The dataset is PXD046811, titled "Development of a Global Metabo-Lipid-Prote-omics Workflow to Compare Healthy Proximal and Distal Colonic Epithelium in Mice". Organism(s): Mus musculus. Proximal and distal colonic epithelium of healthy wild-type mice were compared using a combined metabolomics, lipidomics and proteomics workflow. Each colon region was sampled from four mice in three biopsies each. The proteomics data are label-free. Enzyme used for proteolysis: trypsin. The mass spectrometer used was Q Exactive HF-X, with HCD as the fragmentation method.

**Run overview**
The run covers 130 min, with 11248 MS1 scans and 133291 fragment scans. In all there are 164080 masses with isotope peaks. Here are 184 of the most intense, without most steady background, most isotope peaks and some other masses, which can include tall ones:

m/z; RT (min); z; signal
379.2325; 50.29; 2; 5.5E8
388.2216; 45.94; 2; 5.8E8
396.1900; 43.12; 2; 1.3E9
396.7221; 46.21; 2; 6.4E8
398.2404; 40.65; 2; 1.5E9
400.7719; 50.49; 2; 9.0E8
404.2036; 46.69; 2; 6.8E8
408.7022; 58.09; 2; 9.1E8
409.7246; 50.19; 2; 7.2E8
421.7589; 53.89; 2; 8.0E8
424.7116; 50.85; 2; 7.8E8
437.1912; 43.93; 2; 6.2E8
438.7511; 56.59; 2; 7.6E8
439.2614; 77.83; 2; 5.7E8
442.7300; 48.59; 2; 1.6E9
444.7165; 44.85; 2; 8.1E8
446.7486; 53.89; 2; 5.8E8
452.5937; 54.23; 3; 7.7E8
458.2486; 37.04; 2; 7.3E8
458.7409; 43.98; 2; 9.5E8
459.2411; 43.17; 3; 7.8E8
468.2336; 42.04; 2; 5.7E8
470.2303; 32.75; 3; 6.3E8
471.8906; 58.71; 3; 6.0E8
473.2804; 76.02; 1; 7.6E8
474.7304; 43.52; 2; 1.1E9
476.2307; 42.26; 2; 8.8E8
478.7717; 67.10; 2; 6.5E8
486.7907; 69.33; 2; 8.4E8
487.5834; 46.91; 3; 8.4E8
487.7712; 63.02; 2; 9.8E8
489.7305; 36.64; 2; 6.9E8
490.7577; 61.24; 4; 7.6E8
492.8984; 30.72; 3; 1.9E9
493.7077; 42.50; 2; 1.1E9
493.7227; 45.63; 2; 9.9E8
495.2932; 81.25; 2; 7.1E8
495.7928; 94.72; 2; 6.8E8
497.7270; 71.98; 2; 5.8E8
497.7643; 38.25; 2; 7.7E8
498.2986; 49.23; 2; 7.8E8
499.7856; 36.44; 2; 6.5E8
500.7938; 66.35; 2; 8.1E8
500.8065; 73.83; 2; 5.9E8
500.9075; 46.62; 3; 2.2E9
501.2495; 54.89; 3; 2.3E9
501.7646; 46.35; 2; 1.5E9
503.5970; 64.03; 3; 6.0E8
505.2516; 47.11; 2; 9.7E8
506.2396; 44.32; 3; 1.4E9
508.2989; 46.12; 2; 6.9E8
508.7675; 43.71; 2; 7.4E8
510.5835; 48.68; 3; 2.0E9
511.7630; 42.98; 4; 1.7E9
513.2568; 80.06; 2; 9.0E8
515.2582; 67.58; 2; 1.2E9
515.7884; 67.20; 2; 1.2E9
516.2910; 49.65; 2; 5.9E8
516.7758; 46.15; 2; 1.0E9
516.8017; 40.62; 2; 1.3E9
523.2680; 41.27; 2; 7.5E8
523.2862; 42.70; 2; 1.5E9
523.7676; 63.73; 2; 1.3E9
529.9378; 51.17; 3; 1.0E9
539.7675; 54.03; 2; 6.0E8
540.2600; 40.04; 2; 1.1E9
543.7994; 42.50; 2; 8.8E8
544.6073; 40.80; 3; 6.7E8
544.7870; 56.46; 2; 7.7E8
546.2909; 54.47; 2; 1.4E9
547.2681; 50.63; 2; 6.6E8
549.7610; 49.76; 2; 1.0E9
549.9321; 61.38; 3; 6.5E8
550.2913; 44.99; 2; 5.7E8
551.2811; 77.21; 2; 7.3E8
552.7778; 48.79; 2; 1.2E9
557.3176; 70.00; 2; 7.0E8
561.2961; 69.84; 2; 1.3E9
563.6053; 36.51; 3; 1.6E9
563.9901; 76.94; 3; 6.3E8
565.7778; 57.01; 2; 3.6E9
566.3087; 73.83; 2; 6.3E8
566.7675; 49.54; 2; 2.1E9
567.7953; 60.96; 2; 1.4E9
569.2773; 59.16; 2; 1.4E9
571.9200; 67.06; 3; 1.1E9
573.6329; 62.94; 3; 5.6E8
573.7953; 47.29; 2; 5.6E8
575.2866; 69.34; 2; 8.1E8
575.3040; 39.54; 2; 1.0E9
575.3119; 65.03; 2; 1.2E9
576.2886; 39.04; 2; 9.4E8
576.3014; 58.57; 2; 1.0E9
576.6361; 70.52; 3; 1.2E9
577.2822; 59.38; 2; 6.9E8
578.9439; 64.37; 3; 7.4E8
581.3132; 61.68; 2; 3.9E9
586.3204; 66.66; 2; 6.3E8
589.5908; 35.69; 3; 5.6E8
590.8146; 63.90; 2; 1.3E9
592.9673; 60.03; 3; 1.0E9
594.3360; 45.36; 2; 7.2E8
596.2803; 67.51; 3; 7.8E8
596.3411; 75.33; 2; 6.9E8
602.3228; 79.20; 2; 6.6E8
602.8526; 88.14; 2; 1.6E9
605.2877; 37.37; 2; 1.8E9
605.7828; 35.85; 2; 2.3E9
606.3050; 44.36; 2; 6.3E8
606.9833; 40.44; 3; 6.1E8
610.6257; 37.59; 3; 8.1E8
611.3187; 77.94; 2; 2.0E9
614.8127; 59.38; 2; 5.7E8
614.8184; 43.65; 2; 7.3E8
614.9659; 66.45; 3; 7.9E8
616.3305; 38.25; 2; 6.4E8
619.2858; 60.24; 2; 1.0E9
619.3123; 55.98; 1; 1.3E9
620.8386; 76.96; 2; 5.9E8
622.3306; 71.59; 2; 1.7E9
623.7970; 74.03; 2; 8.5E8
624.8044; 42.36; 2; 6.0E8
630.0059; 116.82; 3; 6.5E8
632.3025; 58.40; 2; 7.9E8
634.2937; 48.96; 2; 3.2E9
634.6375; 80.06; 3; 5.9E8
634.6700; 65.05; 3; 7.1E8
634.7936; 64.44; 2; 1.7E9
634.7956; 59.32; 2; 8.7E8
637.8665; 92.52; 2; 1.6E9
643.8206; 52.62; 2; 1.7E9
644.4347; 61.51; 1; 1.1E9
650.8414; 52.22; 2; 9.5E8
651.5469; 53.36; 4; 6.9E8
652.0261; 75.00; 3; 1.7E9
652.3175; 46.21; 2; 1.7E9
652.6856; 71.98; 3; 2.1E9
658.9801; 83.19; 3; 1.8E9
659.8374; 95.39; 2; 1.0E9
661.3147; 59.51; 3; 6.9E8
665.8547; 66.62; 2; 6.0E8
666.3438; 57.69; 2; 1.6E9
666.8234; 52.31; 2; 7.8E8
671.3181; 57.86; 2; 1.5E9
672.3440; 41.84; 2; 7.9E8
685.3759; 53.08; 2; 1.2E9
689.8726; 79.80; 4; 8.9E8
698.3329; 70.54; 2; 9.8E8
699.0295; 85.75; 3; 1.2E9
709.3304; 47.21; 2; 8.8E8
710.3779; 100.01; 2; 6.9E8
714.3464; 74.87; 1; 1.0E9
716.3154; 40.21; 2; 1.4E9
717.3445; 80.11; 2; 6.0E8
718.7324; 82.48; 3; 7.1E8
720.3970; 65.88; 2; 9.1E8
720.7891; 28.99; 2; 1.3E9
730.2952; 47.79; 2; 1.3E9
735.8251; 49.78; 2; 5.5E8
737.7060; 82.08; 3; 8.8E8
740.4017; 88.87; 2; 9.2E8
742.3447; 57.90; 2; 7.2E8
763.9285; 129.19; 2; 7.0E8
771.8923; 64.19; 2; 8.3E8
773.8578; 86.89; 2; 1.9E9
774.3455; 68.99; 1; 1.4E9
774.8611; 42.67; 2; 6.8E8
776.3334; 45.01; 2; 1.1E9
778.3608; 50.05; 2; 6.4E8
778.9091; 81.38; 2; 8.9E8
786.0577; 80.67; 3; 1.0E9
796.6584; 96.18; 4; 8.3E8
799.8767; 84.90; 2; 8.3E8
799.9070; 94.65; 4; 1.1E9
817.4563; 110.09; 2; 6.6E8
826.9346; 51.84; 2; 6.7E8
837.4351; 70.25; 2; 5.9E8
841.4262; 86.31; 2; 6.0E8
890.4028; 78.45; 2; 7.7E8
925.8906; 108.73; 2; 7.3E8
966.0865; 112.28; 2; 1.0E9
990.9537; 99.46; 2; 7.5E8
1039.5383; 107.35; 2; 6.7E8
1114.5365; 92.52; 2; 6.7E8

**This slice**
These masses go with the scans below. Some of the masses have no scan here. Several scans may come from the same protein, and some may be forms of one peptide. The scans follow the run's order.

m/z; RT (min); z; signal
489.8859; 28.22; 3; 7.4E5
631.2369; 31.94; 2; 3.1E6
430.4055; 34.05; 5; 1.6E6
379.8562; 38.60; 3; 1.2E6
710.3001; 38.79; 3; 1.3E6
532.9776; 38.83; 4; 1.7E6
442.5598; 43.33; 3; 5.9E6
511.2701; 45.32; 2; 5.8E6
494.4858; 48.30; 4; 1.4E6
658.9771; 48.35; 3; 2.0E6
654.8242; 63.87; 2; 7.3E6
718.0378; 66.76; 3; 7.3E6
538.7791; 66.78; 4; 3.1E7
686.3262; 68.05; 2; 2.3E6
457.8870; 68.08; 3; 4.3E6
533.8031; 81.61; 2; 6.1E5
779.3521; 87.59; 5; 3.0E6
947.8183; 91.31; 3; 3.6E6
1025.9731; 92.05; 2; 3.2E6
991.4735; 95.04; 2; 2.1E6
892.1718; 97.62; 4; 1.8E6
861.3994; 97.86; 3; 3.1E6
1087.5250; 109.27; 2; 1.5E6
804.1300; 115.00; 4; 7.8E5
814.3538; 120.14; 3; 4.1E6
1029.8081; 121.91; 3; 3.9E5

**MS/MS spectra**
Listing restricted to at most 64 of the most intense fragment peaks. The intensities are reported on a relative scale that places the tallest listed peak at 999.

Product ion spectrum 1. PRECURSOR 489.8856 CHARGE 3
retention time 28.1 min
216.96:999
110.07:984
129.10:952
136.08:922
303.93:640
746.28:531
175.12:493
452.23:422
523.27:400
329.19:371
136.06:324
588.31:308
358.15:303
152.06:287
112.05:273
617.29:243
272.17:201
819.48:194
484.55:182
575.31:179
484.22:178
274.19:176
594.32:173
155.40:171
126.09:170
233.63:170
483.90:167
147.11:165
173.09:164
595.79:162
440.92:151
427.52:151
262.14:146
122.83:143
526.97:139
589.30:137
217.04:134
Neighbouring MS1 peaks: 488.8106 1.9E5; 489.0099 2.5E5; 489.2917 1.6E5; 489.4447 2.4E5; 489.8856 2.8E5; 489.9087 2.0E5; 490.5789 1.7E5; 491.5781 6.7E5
Peak assignments: 175.12 [y1] | 272.17 [y2] | 329.19 [y3] | 233.63 [y4^2] | 523.27 [y5] | 262.14 [y5^2] | 594.32 [y6] | 746.28 [b6] | 110.07 [H immonium]
Peptide call: (ac)-MERDGDQAGHGPR
Estimated confidence: 99%

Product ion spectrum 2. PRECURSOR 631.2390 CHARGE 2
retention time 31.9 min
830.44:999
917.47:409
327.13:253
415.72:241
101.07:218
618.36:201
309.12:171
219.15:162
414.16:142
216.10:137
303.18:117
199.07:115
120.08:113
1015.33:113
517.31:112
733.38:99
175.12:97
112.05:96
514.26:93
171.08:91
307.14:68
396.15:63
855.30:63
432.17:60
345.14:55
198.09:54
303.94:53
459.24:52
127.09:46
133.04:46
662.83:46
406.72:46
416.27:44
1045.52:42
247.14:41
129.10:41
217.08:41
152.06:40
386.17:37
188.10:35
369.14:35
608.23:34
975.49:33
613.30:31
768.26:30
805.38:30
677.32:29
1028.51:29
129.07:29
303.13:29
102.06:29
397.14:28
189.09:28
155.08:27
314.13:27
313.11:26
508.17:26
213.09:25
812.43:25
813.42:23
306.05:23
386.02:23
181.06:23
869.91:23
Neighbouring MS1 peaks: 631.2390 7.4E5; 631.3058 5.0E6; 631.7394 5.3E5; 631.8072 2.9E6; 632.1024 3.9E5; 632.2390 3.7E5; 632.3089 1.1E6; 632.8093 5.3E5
Peak assignments: 307.14 [y2] | 608.23 [y5] | 768.26 [y6] | 855.30 [y7] | 1015.33 [y8] | 508.17 [y8^2] | 247.14 [b2] | 129.10 [y1-18] | 219.15 [a2] | 120.08 [F immonium] | 133.04 [C(cam) immonium]
Peptide call: FVC(cam)SC(cam)ADDC(cam)K
Estimated confidence: 90%

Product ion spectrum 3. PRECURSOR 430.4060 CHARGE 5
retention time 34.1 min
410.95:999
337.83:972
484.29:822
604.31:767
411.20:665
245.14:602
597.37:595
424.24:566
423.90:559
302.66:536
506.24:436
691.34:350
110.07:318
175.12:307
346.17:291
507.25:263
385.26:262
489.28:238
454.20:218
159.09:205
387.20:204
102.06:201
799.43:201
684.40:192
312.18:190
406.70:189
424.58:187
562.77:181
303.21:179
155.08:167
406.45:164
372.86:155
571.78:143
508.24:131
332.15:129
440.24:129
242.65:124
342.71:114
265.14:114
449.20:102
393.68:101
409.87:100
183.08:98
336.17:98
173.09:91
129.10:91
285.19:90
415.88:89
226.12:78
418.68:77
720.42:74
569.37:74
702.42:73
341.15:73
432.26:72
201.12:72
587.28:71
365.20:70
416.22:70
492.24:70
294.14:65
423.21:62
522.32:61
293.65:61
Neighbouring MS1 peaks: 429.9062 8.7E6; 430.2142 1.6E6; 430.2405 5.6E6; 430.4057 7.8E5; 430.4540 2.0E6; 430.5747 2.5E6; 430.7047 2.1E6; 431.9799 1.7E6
Peak assignments: 175.12 [y1] | 303.21 [y2] | 507.25 [y8^2] | 571.78 [y9^2] | 418.68 [b7^2] | 454.20 [b8^2] | 385.26 [y3-17] | 562.77 [y9-18^2] | 226.12 [b2-17] | 102.06 [E immonium] | 110.07 [H immonium]
Peptide call: NKHPDEDAVESEEHEVKR
Estimated confidence: 90%

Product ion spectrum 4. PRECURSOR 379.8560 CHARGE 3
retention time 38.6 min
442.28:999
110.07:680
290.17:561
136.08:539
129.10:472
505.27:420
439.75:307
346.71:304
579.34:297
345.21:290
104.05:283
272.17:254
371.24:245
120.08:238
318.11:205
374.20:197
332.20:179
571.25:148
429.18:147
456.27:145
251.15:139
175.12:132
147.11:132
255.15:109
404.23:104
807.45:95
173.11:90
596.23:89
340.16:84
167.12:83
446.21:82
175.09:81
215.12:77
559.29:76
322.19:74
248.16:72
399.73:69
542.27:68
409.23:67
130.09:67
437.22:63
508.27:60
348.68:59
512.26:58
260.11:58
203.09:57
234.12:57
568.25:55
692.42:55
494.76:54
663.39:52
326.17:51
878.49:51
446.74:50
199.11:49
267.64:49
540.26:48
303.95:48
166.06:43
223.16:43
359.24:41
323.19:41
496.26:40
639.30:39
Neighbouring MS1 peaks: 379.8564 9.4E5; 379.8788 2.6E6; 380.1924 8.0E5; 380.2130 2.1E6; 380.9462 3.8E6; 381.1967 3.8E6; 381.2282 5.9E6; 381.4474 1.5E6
Peak assignments: 147.11 [y1] | 248.16 [y2] | 345.21 [y3] | 173.11 [y3^2] | 508.27 [y4] | 446.74 [y7^2] | 512.26 [y8^2] | 129.10 [y1-18] | 130.09 [y1-17] | 104.05 [M immonium] | 136.08 [Y immonium]
Peptide call: NMRPMYPTK
Estimated confidence: 99%
Another precursor seems to contribute: KMADLHAVPR, charge 3, m/z 379.88; its peaks: 175.12 [y1] | 272.17 [y2] | 371.24 [y3] | 442.28 [y4] | 446.21 [b4] | 559.29 [b5] | 579.34 [y5] | 692.42 [y6] | 807.45 [y7]

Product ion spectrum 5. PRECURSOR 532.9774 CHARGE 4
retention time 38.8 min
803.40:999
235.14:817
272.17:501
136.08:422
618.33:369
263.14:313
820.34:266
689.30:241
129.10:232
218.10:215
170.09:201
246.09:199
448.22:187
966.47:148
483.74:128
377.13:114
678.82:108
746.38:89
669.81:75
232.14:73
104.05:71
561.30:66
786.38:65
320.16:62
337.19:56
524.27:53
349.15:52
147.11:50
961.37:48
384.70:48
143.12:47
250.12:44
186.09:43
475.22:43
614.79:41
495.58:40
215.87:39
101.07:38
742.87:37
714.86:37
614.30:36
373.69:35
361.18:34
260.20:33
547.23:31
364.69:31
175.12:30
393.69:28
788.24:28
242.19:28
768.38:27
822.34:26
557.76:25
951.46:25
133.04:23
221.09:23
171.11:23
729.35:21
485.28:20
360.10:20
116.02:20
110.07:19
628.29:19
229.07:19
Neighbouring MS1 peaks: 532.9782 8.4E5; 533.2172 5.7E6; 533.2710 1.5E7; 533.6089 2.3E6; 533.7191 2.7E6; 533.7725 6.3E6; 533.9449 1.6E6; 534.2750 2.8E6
Peak assignments: 147.11 [y1] | 951.46 [y8] | 557.76 [y9^2] | 614.79 [y10^2] | 788.24 [b6] | 129.10 [y1-18] | 822.34 [y13-18^2] | 101.07 [Q immonium] | 110.07 [H immonium] | 133.04 [C(cam) immonium] | 136.08 [Y immonium]
Peptide call: THNDC(cam)C(cam)INYSSVC(cam)QDKK
Estimated confidence: 90%
Another precursor seems to contribute: VYGQGLSEGR, charge 2, m/z 533.27; its peaks: 175.12 [y1] | 232.14 [y2] | 263.14 [b2] | 320.16 [b3] | 361.18 [y3] | 448.22 [b4] | 561.30 [y5] | 618.33 [b6] | 746.38 [y7] | 803.40 [y8] | 966.47 [y9]

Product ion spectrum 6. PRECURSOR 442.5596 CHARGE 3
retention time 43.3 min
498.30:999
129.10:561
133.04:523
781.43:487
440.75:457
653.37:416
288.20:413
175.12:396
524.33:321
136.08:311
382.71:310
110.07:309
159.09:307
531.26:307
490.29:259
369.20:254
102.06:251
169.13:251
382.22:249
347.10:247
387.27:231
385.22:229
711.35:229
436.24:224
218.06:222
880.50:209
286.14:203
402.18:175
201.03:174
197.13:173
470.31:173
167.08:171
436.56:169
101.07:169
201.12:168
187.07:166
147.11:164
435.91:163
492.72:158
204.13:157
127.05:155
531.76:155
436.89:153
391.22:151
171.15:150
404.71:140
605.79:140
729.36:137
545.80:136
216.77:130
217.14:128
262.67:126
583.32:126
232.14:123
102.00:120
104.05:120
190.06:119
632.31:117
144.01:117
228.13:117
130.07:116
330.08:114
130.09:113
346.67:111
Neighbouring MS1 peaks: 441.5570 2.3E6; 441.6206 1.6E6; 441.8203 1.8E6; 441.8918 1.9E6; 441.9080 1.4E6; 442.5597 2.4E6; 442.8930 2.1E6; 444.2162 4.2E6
Peak assignments: 175.12 [y1] | 288.20 [y2] | 387.27 [y3] | 524.33 [y4] | 262.67 [y4^2] | 653.37 [y5] | 781.43 [y6] | 391.22 [y6^2] | 880.50 [y7] | 440.75 [y7^2] | 490.29 [y8^2] | 583.32 [y10^2] | 218.06 [b2] | 347.10 [b3] | 382.22 [y6-18^2] | 382.71 [y6-17^2] | 545.80 [y9-18^2] | 133.04 [a1] | 190.06 [a2] | 436.56 [precursor-18^3] | 436.89 [precursor-17^3] | 187.07 [internal GE] | 228.13 [internal VQ] | 286.14 [internal GEV] | 101.07 [Q immonium] | 102.06 [E immonium] | 110.07 [H immonium]
Peptide call: C(cam)GEVVQEHVIR
Estimated confidence: 99%
Another precursor seems to contribute: DRLLPPTQNNR, charge 3, m/z 441.91; its peaks: 385.22 [b3] | 498.30 [b4] | 531.26 [y4] | 632.31 [y5] | 729.36 [y6]

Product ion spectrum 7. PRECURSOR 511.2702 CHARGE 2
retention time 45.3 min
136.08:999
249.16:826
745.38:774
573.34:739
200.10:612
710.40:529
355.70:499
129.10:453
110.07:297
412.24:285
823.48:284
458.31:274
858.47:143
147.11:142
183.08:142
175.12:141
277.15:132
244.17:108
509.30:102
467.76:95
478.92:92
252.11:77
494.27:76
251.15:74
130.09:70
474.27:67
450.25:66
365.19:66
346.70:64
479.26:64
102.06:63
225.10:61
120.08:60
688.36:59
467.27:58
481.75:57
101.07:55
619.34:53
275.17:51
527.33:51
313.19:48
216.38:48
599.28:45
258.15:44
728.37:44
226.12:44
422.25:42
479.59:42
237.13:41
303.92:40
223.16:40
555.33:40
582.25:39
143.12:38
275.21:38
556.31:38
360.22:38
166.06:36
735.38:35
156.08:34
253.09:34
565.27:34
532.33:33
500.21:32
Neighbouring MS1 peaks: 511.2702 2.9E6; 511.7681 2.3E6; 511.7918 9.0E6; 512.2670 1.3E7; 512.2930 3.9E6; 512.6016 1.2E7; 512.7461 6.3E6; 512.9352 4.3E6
Peak assignments: 147.11 [y1] | 360.22 [y3] | 474.27 [y4] | 573.34 [y5] | 688.36 [y6] | 745.38 [y7] | 858.47 [y8] | 277.15 [b2] | 129.10 [y1-18] | 130.09 [y1-17] | 556.31 [y5-17] | 249.16 [a2] | 136.08 [Y immonium]
Peptide call: YLGDVNNVK
Estimated confidence: 99%

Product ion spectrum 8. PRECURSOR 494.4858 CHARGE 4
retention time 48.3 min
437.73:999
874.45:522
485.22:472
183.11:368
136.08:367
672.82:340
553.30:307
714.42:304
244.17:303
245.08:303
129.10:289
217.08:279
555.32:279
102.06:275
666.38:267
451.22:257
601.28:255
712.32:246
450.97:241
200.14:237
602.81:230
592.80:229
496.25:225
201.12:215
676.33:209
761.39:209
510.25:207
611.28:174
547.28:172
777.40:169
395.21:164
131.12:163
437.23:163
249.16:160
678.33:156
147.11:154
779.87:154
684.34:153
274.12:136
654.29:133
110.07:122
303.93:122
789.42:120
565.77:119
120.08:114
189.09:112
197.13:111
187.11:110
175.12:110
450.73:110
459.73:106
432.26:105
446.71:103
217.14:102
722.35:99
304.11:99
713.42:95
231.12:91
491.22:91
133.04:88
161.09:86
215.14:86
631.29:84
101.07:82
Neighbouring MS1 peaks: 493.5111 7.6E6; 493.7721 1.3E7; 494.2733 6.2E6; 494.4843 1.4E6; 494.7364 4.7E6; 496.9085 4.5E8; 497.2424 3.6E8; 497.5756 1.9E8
Peak assignments: 175.12 [y1] | 555.32 [y5] | 592.80 [y10^2] | 672.82 [y11^2] | 722.35 [y12^2] | 779.87 [y13^2] | 631.29 [b6] | 102.06 [a1] | 201.12 [a2] | 110.07 [H immonium] | 120.08 [F immonium] | 133.04 [C(cam) immonium]
Peptide call: EVSTDVC(cam)GFC(cam)HKPVSPR
Estimated confidence: 90%

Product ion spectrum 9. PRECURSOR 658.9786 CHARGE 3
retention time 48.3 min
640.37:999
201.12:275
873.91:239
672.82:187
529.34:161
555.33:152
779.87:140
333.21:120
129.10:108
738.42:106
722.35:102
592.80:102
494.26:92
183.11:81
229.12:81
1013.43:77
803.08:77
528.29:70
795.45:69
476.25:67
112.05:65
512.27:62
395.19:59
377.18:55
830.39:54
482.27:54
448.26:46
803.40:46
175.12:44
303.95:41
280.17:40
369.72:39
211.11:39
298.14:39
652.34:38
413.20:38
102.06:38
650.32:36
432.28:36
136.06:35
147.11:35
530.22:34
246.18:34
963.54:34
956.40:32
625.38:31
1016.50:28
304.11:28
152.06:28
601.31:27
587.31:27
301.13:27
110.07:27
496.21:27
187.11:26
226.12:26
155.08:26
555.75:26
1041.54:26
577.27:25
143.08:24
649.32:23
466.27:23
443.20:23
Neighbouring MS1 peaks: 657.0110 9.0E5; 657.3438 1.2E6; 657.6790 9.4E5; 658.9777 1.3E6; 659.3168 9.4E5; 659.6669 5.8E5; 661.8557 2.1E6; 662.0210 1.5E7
The same neutral mass as scan 8, in a different charge state and at about the same time. Recurring here: scan 8's y1, y5, y10^2, y11^2, y12^2 and y13^2.
Peak assignments: 175.12 [y1] | 555.33 [y5] | 592.80 [y10^2] | 672.82 [y11^2] | 722.35 [y12^2] | 779.87 [y13^2] | 830.39 [y14^2] | 873.91 [y15^2] | 229.12 [b2] | 211.11 [b2-18] | 298.14 [b3-18] | 102.06 [a1] | 201.12 [a2] | 304.11 [internal STD] | 110.07 [H immonium]
Peptide call: EVSTDVC(cam)GFC(cam)HKPVSPR
Estimated confidence: 99%

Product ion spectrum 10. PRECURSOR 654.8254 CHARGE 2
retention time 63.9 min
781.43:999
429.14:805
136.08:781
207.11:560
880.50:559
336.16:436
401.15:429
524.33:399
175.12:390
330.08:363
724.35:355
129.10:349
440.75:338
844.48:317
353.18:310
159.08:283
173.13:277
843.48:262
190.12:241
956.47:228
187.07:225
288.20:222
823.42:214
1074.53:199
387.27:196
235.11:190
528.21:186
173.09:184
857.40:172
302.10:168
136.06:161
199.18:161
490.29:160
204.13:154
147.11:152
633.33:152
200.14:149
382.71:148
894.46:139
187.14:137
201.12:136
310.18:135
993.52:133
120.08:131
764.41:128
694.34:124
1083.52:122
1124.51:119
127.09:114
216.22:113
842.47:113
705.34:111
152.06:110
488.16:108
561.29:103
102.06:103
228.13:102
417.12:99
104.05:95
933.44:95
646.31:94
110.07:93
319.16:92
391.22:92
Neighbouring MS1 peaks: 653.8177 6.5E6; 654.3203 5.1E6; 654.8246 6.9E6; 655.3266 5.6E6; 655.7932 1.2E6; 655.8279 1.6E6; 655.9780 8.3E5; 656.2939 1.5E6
Relative to scan 6, this peptide measures about 17.02 Da lighter. The peaks in common include scan 6's y2, y3, y4, y6, y6^2, y7, y7^2 and y8^2. Shifted by that mass: that scan's b3 to 330.08.
Peak assignments: 175.12 [y1] | 288.20 [y2] | 387.27 [y3] | 524.33 [y4] | 781.43 [y6] | 391.22 [y6^2] | 880.50 [y7] | 440.75 [y7^2] | 490.29 [y8^2] | 330.08 [b3] | 429.14 [b4] | 528.21 [b5] | 764.41 [y6-17] | 382.71 [y6-17^2] | 401.15 [a4] | 646.31 [precursor-17^2] | 102.06 [E immonium] | 110.07 [H immonium]
Peptide call: C(pyrocam)GEVVQEHVIR
Estimated confidence: 70%

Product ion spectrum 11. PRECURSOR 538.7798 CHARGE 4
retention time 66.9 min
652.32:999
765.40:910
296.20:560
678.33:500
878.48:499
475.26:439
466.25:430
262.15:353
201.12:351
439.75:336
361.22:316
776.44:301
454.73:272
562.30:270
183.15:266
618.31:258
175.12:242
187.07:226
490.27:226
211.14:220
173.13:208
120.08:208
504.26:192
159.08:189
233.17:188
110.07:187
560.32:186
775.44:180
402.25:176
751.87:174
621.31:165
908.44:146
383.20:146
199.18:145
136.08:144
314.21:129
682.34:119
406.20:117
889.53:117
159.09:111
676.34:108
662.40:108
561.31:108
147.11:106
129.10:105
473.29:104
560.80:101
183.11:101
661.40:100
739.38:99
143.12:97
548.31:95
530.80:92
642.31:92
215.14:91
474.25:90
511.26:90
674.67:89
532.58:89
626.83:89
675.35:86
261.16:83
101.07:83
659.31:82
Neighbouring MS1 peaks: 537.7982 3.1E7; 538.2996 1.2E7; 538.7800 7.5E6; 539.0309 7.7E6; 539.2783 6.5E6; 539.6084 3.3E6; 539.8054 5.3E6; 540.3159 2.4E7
Peak assignments: 175.12 [y1] | 262.15 [y2] | 361.22 [y3] | 475.26 [y4] | 562.30 [y5] | 676.34 [y6] | 211.14 [b2] | 511.26 [b8^2] | 560.80 [b9^2] | 659.31 [y6-17] | 183.15 [a2] | 101.07 [Q immonium] | 110.07 [H immonium] | 136.08 [Y immonium]
Peptide call: IPPYHYIHVLDQNSNVSR
Estimated confidence: 95%

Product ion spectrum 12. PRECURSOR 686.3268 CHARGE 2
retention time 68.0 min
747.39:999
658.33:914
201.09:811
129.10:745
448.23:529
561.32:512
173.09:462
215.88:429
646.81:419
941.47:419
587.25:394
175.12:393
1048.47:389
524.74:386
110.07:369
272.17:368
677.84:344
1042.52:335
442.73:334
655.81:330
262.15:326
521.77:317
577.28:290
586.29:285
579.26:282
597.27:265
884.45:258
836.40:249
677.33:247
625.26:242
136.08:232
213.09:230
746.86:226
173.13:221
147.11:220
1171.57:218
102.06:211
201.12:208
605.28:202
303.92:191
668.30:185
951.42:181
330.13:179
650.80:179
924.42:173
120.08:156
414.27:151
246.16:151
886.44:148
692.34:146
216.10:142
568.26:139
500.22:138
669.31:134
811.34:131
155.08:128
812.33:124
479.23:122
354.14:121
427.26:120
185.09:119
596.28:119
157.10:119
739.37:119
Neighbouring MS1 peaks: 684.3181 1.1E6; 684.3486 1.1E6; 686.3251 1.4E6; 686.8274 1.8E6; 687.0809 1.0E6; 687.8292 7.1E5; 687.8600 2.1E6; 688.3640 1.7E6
Peak assignments: 175.12 [y1] | 262.15 [y2] | 448.23 [y3] | 561.32 [y4] | 747.39 [y5] | 884.45 [y6] | 442.73 [y6^2] | 941.47 [y7] | 1042.52 [y8] | 521.77 [y8^2] | 1171.57 [y9] | 586.29 [y9^2] | 650.80 [y10^2] | 201.09 [b2] | 330.13 [b3] | 625.26 [b6] | 811.34 [b7] | 924.42 [b8] | 577.28 [y9-18^2] | 173.09 [a2] | 597.27 [a6] | 677.33 [precursor-18^2] | 102.06 [E immonium] | 110.07 [H immonium]
Peptide call: AEETGHWLWSR
Estimated confidence: 99%

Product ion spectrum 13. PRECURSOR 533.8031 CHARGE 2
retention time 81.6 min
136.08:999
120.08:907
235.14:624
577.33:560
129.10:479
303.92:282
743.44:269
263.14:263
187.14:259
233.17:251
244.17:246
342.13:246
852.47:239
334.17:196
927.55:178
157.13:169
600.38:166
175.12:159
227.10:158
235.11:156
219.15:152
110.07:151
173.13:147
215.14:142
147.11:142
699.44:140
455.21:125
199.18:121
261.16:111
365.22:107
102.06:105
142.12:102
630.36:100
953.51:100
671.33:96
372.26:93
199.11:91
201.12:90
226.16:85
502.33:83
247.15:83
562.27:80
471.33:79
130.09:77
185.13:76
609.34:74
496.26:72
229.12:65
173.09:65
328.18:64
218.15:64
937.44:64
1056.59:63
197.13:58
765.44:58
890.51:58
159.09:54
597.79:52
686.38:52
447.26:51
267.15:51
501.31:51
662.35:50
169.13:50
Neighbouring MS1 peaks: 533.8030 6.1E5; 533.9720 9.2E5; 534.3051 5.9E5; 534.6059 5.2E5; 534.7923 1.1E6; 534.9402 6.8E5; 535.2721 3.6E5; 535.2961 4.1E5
Peak assignments: 147.11 [y1] | 218.15 [y2] | 365.22 [y3] | 496.26 [y4] | 609.34 [y5] | 765.44 [y7] | 852.47 [y8] | 953.51 [y9] | 215.14 [b2] | 129.10 [y1-18] | 130.09 [y1-17] | 201.12 [y2-17] | 197.13 [b2-18] | 187.14 [a2] | 120.08 [F immonium]
Peptide call: LTSGVLMFAK
Estimated confidence: 99%
Another precursor seems to contribute: VYALPEDLVEVKPK, charge 3, m/z 533.97; its peaks: 244.17 [y2] | 263.14 [b2] | 334.17 [b3] | 372.26 [y3] | 471.33 [y4] | 600.38 [y5] | 699.44 [y6] | 927.55 [y8]

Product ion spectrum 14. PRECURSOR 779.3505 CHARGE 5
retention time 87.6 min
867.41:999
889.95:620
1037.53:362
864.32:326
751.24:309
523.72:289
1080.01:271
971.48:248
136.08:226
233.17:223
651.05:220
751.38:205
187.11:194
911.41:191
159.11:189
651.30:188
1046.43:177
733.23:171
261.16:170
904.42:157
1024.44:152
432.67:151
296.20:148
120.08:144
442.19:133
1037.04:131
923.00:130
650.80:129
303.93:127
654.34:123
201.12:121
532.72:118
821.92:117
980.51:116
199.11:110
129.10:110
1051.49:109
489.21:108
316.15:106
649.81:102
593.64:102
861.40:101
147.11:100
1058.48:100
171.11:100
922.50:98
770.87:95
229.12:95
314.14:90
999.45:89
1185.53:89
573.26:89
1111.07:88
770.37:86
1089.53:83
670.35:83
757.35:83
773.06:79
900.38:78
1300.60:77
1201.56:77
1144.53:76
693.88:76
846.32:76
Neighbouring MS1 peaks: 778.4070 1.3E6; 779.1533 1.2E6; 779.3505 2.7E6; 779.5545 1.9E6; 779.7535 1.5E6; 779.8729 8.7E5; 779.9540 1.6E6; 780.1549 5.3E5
Peak assignments: 147.11 [y1] | 654.34 [y5] | 1089.53 [y8] | 670.35 [y10^2] | 889.95 [y14^2] | 593.64 [y14^3] | 971.48 [y15^2] | 1051.49 [y16^2] | 1080.01 [y17^2] | 1201.56 [y19^2] | 1300.60 [y21^2] | 867.41 [y21^3] | 751.24 [b6] | 864.32 [b7] | 129.10 [y1-18] | 733.23 [b6-18] | 846.32 [b7-18] | 1046.43 [b9-18] | 159.11 [internal SV-28] | 171.11 [internal PT-28] | 187.11 [internal SV] | 199.11 [internal PT] | 201.12 [internal LS] | 229.12 [internal VE] | 233.17 [internal LF-28] | 261.16 [internal LF] | 314.14 [internal PTD] | 316.15 [internal SVE] | 442.19 [internal PTDQ] | 120.08 [F immonium] | 136.08 [Y immonium]
Peptide call: C(cam)EDC(cam)SVLLSVEPTDQGC(cam)YPLNDHLFC(cam)KPC(cam)HLK as its M+1 isotope
Estimated confidence: 85%

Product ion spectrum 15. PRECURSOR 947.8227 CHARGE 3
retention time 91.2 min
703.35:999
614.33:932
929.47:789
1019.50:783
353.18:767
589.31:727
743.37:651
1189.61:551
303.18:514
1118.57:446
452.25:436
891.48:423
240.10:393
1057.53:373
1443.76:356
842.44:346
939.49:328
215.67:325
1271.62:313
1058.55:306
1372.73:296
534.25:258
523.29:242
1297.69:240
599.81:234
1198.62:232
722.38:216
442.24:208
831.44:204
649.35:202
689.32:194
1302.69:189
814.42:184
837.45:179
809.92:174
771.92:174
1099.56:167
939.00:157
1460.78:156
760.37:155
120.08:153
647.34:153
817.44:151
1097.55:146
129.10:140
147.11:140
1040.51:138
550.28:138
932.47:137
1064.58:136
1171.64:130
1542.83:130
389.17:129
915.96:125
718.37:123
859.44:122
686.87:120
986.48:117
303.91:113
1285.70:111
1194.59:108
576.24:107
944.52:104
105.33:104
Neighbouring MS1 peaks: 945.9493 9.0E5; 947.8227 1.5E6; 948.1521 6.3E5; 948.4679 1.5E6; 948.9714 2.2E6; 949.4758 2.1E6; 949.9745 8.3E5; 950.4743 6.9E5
Peak assignments: 303.18 [y2] | 614.33 [y5] | 743.37 [y6] | 842.44 [y7] | 929.47 [y8] | 1057.53 [y9] | 1271.62 [y11] | 442.24 [b4] | 589.31 [b5] | 814.42 [b7] | 986.48 [b9] | 1099.56 [b10] | 550.28 [b10^2] | 1198.62 [b11] | 599.81 [b11^2] | 1297.69 [b12] | 649.35 [b12^2] | 1040.51 [y9-17] | 1118.57 [y21-17^2] | 389.17 [internal SSVD] | 120.08 [F immonium]
Peptide call: DRAVFPQN(deam)GLVVSSVDVQSVEPVDQR
Estimated confidence: 95%

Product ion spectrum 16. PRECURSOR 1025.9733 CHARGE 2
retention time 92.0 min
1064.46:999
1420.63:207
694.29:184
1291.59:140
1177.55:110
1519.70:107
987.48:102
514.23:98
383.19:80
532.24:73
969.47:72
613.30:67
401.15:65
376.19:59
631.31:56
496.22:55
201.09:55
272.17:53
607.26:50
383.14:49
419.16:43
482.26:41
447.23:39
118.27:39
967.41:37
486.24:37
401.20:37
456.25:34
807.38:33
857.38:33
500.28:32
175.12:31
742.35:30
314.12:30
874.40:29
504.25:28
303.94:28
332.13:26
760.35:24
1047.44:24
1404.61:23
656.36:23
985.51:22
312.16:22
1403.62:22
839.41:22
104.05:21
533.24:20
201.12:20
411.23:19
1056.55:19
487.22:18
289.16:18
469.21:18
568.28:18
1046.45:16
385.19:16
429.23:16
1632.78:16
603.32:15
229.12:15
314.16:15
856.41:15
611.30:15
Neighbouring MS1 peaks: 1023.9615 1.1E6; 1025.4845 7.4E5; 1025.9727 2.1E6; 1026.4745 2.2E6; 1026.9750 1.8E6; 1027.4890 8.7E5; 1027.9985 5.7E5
Peak assignments: 175.12 [y1] | 289.16 [y2] | 376.19 [y3] | 447.23 [y4] | 607.26 [y5] | 694.29 [y6] | 807.38 [y7] | 967.41 [y8] | 1064.46 [y9] | 1177.55 [y10] | 1291.59 [y11] | 1420.63 [y12] | 1519.70 [y13] | 1632.78 [y14] | 201.09 [b2] | 332.13 [b3] | 419.16 [b4] | 532.24 [b5] | 631.31 [b6] | 760.35 [b7] | 874.40 [b8] | 987.48 [b9] | 1046.45 [y9-18] | 1047.44 [y9-17] | 1403.62 [y12-17] | 314.12 [b3-18] | 401.15 [b4-18] | 514.23 [b5-18] | 613.30 [b6-18] | 742.35 [b7-18] | 969.47 [b9-18] | 504.25 [a5] | 603.32 [a6] | 201.12 [internal SL] | 229.12 [internal VE] | 429.23 [internal SLVE] | 456.25 [internal LVEN] | 104.05 [M immonium] | 1404.61 [y12-17 M+1]
Peptide call: EAMSLVENLPC(cam)ISC(cam)ASNR
Estimated confidence: 99%

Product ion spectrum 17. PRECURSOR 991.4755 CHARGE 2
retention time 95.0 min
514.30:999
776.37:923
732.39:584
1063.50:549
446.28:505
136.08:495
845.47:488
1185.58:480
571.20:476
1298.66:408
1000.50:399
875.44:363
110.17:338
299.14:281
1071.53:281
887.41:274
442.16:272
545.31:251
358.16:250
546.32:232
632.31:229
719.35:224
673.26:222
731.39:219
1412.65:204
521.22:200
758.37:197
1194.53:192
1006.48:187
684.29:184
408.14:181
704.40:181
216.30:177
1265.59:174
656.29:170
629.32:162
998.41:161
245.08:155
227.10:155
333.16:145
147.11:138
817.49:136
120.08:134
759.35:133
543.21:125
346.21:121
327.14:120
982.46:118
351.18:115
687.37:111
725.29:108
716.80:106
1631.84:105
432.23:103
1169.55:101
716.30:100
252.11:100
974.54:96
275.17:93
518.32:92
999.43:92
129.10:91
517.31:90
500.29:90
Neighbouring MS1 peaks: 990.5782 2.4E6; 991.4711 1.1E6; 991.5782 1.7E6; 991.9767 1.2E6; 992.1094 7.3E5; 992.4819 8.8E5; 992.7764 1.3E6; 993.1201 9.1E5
Peak assignments: 147.11 [y1] | 275.17 [y2] | 346.21 [y3] | 514.30 [y5] | 629.32 [y6] | 758.37 [y7] | 887.41 [y8] | 1000.50 [y9] | 1071.53 [y10] | 1185.58 [y11] | 1298.66 [y12] | 327.14 [b2] | 442.16 [b3] | 571.20 [b4] | 684.29 [b5] | 982.46 [b8] | 129.10 [y1-18] | 299.14 [a2] | 543.21 [a4] | 656.29 [a5] | 358.16 [internal DEI] | 408.14 [internal YDE] | 521.22 [internal YDEI] | 136.08 [Y immonium]
Peptide call: YYDEIINALEEDPAAQK
Estimated confidence: 99%

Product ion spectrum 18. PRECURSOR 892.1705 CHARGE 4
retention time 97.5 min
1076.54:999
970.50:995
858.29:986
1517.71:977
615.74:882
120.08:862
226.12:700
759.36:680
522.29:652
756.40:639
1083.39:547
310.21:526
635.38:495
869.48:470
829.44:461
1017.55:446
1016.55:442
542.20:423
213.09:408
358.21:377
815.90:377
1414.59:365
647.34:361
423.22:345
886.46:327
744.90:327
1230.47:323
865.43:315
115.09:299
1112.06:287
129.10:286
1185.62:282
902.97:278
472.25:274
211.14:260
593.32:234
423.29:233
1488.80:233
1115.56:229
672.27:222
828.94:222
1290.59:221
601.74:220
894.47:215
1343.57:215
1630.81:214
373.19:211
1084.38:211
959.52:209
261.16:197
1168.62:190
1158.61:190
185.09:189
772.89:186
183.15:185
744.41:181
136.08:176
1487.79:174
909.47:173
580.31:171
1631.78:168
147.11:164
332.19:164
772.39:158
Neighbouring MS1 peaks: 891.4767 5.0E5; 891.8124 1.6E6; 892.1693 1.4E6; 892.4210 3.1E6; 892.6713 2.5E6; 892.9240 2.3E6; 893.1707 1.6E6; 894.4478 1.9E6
Peak assignments: 147.11 [y1] | 332.19 [y3] | 580.31 [y5] | 909.47 [y8] | 1517.71 [y13] | 759.36 [y13^2] | 815.90 [y14^2] | 865.43 [y15^2] | 970.50 [y17^2] | 647.34 [y17^3] | 1076.54 [y19^2] | 1112.06 [y20^2] | 858.29 [b7] | 1083.39 [b9] | 542.20 [b9^2] | 1230.47 [b10] | 615.74 [b10^2] | 672.27 [b11^2] | 1414.59 [b12] | 129.10 [y1-18] | 183.15 [internal PL-28] | 185.09 [internal PD-28] | 211.14 [internal PL] | 213.09 [internal PD] | 226.12 [internal PQ] | 261.16 [internal FL] | 310.21 [internal PLV] | 373.19 [internal PQF] | 423.22 [internal PDPL] | 423.29 [internal PLVI] | 522.29 [internal PDPLV] | 635.38 [internal PDPLVI] | 120.08 [F immonium]
Peptide call: AHMEDNC(cam)PQFLAPDPLVIPMNHETEVTFQGK
Estimated confidence: 90%
Another precursor seems to contribute: KQKVEGSEPTTPFNLFIGNLNPNK, charge 3, m/z 891.48; its peaks: 358.21 [y3] | 472.25 [y4] | 756.40 [y7] | 886.46 [b8] | 1016.55 [y9]

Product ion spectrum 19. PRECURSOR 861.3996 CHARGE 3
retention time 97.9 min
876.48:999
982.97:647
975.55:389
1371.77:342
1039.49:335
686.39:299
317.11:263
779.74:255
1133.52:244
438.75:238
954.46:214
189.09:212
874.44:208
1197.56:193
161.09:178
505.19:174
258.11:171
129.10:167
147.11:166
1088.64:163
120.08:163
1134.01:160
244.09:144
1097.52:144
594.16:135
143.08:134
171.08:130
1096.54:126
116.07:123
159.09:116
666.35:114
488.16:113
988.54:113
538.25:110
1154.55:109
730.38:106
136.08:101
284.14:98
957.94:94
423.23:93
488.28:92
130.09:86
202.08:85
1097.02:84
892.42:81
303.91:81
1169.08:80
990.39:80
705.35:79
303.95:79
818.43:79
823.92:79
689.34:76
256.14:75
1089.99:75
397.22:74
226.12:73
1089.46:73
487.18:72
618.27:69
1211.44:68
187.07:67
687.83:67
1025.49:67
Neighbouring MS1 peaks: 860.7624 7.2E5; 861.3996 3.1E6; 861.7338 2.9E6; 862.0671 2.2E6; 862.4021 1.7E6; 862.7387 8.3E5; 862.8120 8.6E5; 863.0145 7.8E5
Peak assignments: 147.11 [y1] | 423.23 [y3] | 538.25 [y4] | 666.35 [y5] | 876.48 [y7] | 438.75 [y7^2] | 975.55 [y8] | 488.28 [y8^2] | 1088.64 [y9] | 1371.77 [y11] | 686.39 [y11^2] | 823.92 [y13^2] | 874.44 [y14^2] | 954.46 [y15^2] | 982.97 [y16^2] | 1097.02 [y18^2] | 1197.56 [y20^2] | 189.09 [b2] | 505.19 [b5] | 618.27 [b6] | 1211.44 [b11] | 129.10 [y1-18] | 130.09 [y1-17] | 171.08 [b2-18] | 258.11 [b3-18] | 487.18 [b5-18] | 488.16 [b5-17] | 161.09 [a2] | 202.08 [internal SN] | 256.14 [internal PW-28] | 284.14 [internal PW] | 317.11 [internal SND] | 397.22 [internal PWI] | 730.38 [internal PIKDFE] | 120.08 [F immonium] | 159.09 [W immonium] | 1097.52 [y18^2 M+1]
Peptide call: STSNDLGC(cam)TC(cam)DPWIVPIKDFEK
Estimated confidence: 99%

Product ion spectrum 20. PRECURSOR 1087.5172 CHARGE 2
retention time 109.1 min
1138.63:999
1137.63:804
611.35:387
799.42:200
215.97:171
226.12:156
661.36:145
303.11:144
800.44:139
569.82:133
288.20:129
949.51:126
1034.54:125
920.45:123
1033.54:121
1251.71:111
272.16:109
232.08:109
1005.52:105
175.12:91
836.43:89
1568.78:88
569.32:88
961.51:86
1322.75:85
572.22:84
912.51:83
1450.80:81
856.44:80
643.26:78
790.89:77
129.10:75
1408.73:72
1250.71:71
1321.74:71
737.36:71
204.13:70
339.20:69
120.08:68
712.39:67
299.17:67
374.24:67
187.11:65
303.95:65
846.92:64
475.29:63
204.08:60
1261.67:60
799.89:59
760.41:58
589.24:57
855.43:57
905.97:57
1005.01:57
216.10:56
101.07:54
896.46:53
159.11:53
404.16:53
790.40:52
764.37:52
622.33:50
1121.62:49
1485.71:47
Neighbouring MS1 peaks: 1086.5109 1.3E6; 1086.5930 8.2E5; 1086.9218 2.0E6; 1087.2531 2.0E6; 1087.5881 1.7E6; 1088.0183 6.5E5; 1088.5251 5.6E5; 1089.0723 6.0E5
Peak assignments: 204.13 [y2] | 374.24 [y4] | 475.29 [y5] | 920.45 [y9] | 1033.54 [y10] | 187.11 [b2] | 129.10 [y1-18] | 159.11 [a2] | 101.07 [Q immonium] | 120.08 [F immonium] | 1034.54 [y10 M+1]
Peptide call: SVSQGFC(cam)FN(deam)ILC(cam)VGETGLGK
Estimated confidence: 85%

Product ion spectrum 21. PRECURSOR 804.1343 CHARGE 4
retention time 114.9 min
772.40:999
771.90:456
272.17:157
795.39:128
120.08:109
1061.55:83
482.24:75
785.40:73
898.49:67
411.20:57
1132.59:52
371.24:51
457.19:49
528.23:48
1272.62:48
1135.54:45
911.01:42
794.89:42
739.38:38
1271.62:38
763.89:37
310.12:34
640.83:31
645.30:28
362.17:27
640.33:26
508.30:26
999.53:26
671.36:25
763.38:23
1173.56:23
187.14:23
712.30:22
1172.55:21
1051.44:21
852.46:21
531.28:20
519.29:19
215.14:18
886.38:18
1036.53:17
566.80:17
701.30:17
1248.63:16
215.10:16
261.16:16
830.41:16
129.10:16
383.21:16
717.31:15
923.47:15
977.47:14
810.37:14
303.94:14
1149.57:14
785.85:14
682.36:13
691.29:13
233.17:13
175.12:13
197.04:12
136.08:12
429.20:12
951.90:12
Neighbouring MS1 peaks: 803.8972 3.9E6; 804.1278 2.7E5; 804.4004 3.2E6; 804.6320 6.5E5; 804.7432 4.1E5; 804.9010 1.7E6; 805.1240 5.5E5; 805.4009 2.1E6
Peak assignments: 519.29 [y5] | 682.36 [y6] | 739.38 [y7] | 852.46 [y8] | 999.53 [y9] | 712.30 [b13^2] | 785.85 [b14^2] | 886.38 [b16^2] | 951.90 [b17^2] | 1051.44 [b19^2] | 701.30 [b19^3] | 129.10 [y1-18] | 1272.62 [y23-17^2] | 120.08 [F immonium] | 136.08 [Y immonium]
Peptide call: KYC(cam)GSGFHGSDNLFSNMQALFIGYGPAFK
Estimated confidence: 90%

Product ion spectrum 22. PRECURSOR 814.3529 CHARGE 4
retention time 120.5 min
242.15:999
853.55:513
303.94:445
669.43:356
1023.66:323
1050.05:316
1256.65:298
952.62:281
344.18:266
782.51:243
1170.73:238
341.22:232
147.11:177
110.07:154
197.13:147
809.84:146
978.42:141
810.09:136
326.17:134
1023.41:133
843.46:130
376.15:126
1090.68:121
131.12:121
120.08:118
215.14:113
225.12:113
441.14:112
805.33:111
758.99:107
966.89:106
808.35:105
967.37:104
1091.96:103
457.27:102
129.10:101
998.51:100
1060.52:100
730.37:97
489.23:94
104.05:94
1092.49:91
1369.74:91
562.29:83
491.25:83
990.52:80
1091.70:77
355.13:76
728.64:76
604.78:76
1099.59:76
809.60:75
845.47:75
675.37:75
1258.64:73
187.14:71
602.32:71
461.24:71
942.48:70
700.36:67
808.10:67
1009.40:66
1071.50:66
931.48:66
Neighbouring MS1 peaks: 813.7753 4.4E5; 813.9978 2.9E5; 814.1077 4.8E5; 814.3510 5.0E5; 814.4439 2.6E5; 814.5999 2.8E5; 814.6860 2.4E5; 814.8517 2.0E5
Peak assignments: none made
Peptide call: unknown
A peptide near this m/z would explain some peaks: ITELFAVALPQLLAK, charge 2, m/z 814.00; its peaks: 147.11 [y1] | 215.14 [b2] | 344.18 [b3] | 457.27 [b4] | 669.43 [y6] | 675.37 [b6] | 782.51 [y7] | 853.55 [y8] | 952.62 [y9] | 1023.66 [y10] | 1170.73 [y11]

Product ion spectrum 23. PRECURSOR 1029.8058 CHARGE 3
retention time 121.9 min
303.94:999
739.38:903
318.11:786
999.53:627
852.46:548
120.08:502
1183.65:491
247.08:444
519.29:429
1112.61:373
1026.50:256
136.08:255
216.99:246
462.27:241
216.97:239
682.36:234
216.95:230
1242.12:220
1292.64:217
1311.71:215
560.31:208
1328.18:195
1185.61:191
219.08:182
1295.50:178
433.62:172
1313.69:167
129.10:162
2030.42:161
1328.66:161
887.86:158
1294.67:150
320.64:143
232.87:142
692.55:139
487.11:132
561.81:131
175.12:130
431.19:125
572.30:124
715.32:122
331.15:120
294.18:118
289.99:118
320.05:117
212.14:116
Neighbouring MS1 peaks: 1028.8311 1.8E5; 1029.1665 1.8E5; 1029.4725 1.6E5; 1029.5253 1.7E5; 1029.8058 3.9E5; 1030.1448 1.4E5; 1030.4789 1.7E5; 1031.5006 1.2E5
Peak assignments: 294.18 [y2] | 462.27 [y4] | 519.29 [y5] | 682.36 [y6] | 739.38 [y7] | 852.46 [y8] | 999.53 [y9] | 1112.61 [y10] | 1183.65 [y11] | 1311.71 [y12] | 1295.50 [b12] | 887.86 [b16^2] | 129.10 [y1-18] | 1294.67 [y12-17] | 331.15 [internal MQA] | 120.08 [F immonium] | 136.08 [Y immonium]
Peptide call: YC(cam)GSGFHGSDNLFSNMQALFIGYGPAFK as its M+2 isotope
Estimated confidence: 90%

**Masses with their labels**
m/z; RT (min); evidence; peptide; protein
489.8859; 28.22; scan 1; (ac)-MERDGDQAGHGPR; Enpp1
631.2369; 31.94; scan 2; FVC(cam)SC(cam)ADDC(cam)K; Enpp1
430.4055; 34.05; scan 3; NKHPDEDAVESEEHEVKR; Ppp4r2
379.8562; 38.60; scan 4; NMRPMYPTK; Enpp1
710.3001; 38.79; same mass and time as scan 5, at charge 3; THNDC(cam)C(cam)INYSSVC(cam)QDKK; Enpp1
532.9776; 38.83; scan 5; THNDC(cam)C(cam)INYSSVC(cam)QDKK; Enpp1
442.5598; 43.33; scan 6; C(cam)GEVVQEHVIR; Fblim1
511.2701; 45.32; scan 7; YLGDVNNVK; Enpp1
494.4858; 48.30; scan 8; EVSTDVC(cam)GFC(cam)HKPVSPR; Fblim1
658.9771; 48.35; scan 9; EVSTDVC(cam)GFC(cam)HKPVSPR; Fblim1
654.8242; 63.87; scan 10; C(pyrocam)GEVVQEHVIR (uncertain); Fblim1, if the peptide is right
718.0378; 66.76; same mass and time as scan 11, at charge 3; IPPYHYIHVLDQNSNVSR; Mvp
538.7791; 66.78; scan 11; IPPYHYIHVLDQNSNVSR; Mvp
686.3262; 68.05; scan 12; AEETGHWLWSR; Plxnb2
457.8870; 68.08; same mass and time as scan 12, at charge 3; AEETGHWLWSR; Plxnb2
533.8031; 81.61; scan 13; LTSGVLMFAK; Rpusd2
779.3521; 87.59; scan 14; C(cam)EDC(cam)SVLLSVEPTDQGC(cam)YPLNDHLFC(cam)KPC(cam)HLK as its M+1 isotope; Fblim1
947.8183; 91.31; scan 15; DRAVFPQN(deam)GLVVSSVDVQSVEPVDQR; Mvp
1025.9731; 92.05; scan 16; EAMSLVENLPC(cam)ISC(cam)ASNR; Plxnb2
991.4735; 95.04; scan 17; YYDEIINALEEDPAAQK; Plxnb2
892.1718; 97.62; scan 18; AHMEDNC(cam)PQFLAPDPLVIPMNHETEVTFQGK; Plxnb2
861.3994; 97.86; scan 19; STSNDLGC(cam)TC(cam)DPWIVPIKDFEK; Enpp1
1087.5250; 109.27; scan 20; SVSQGFC(cam)FN(deam)ILC(cam)VGETGLGK; Septin6
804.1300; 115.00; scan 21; KYC(cam)GSGFHGSDNLFSNMQALFIGYGPAFK; Enpp1
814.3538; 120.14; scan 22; unknown; -
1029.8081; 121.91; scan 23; YC(cam)GSGFHGSDNLFSNMQALFIGYGPAFK as its M+2 isotope; Enpp1

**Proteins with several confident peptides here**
- Scans 1, 2, 4, 5, 7, 19, 21 and 23: 8 peptides of Ectonucleotide pyrophosphatase/phosphodiesterase family member 1 (Enpp1, P06802). These scans cover residues 1-13, 144-170, 229-237, 422-430, 510-538 and 600-621 of its 906 residues.
- Scans 6, 8, 9 and 14: 3 peptides of Filamin-binding LIM protein 1 (Fblim1, Q71FD7). These scans cover residues 179-195, 248-258 and 337-368 of its 375 residues. Scan 10 may belong here too.
- Scans 11 and 15: 2 peptides of Major vault protein (Mvp, Q9EQK5). These scans cover residues 10-27 and 624-649 of its 861 residues.
- Scans 12, 16, 17 and 18: 4 peptides of Plexin-B2 (Plxnb2, B2RXS4). These scans cover residues 506-516, 619-636, 662-692 and 1805-1821 of its 1842 residues.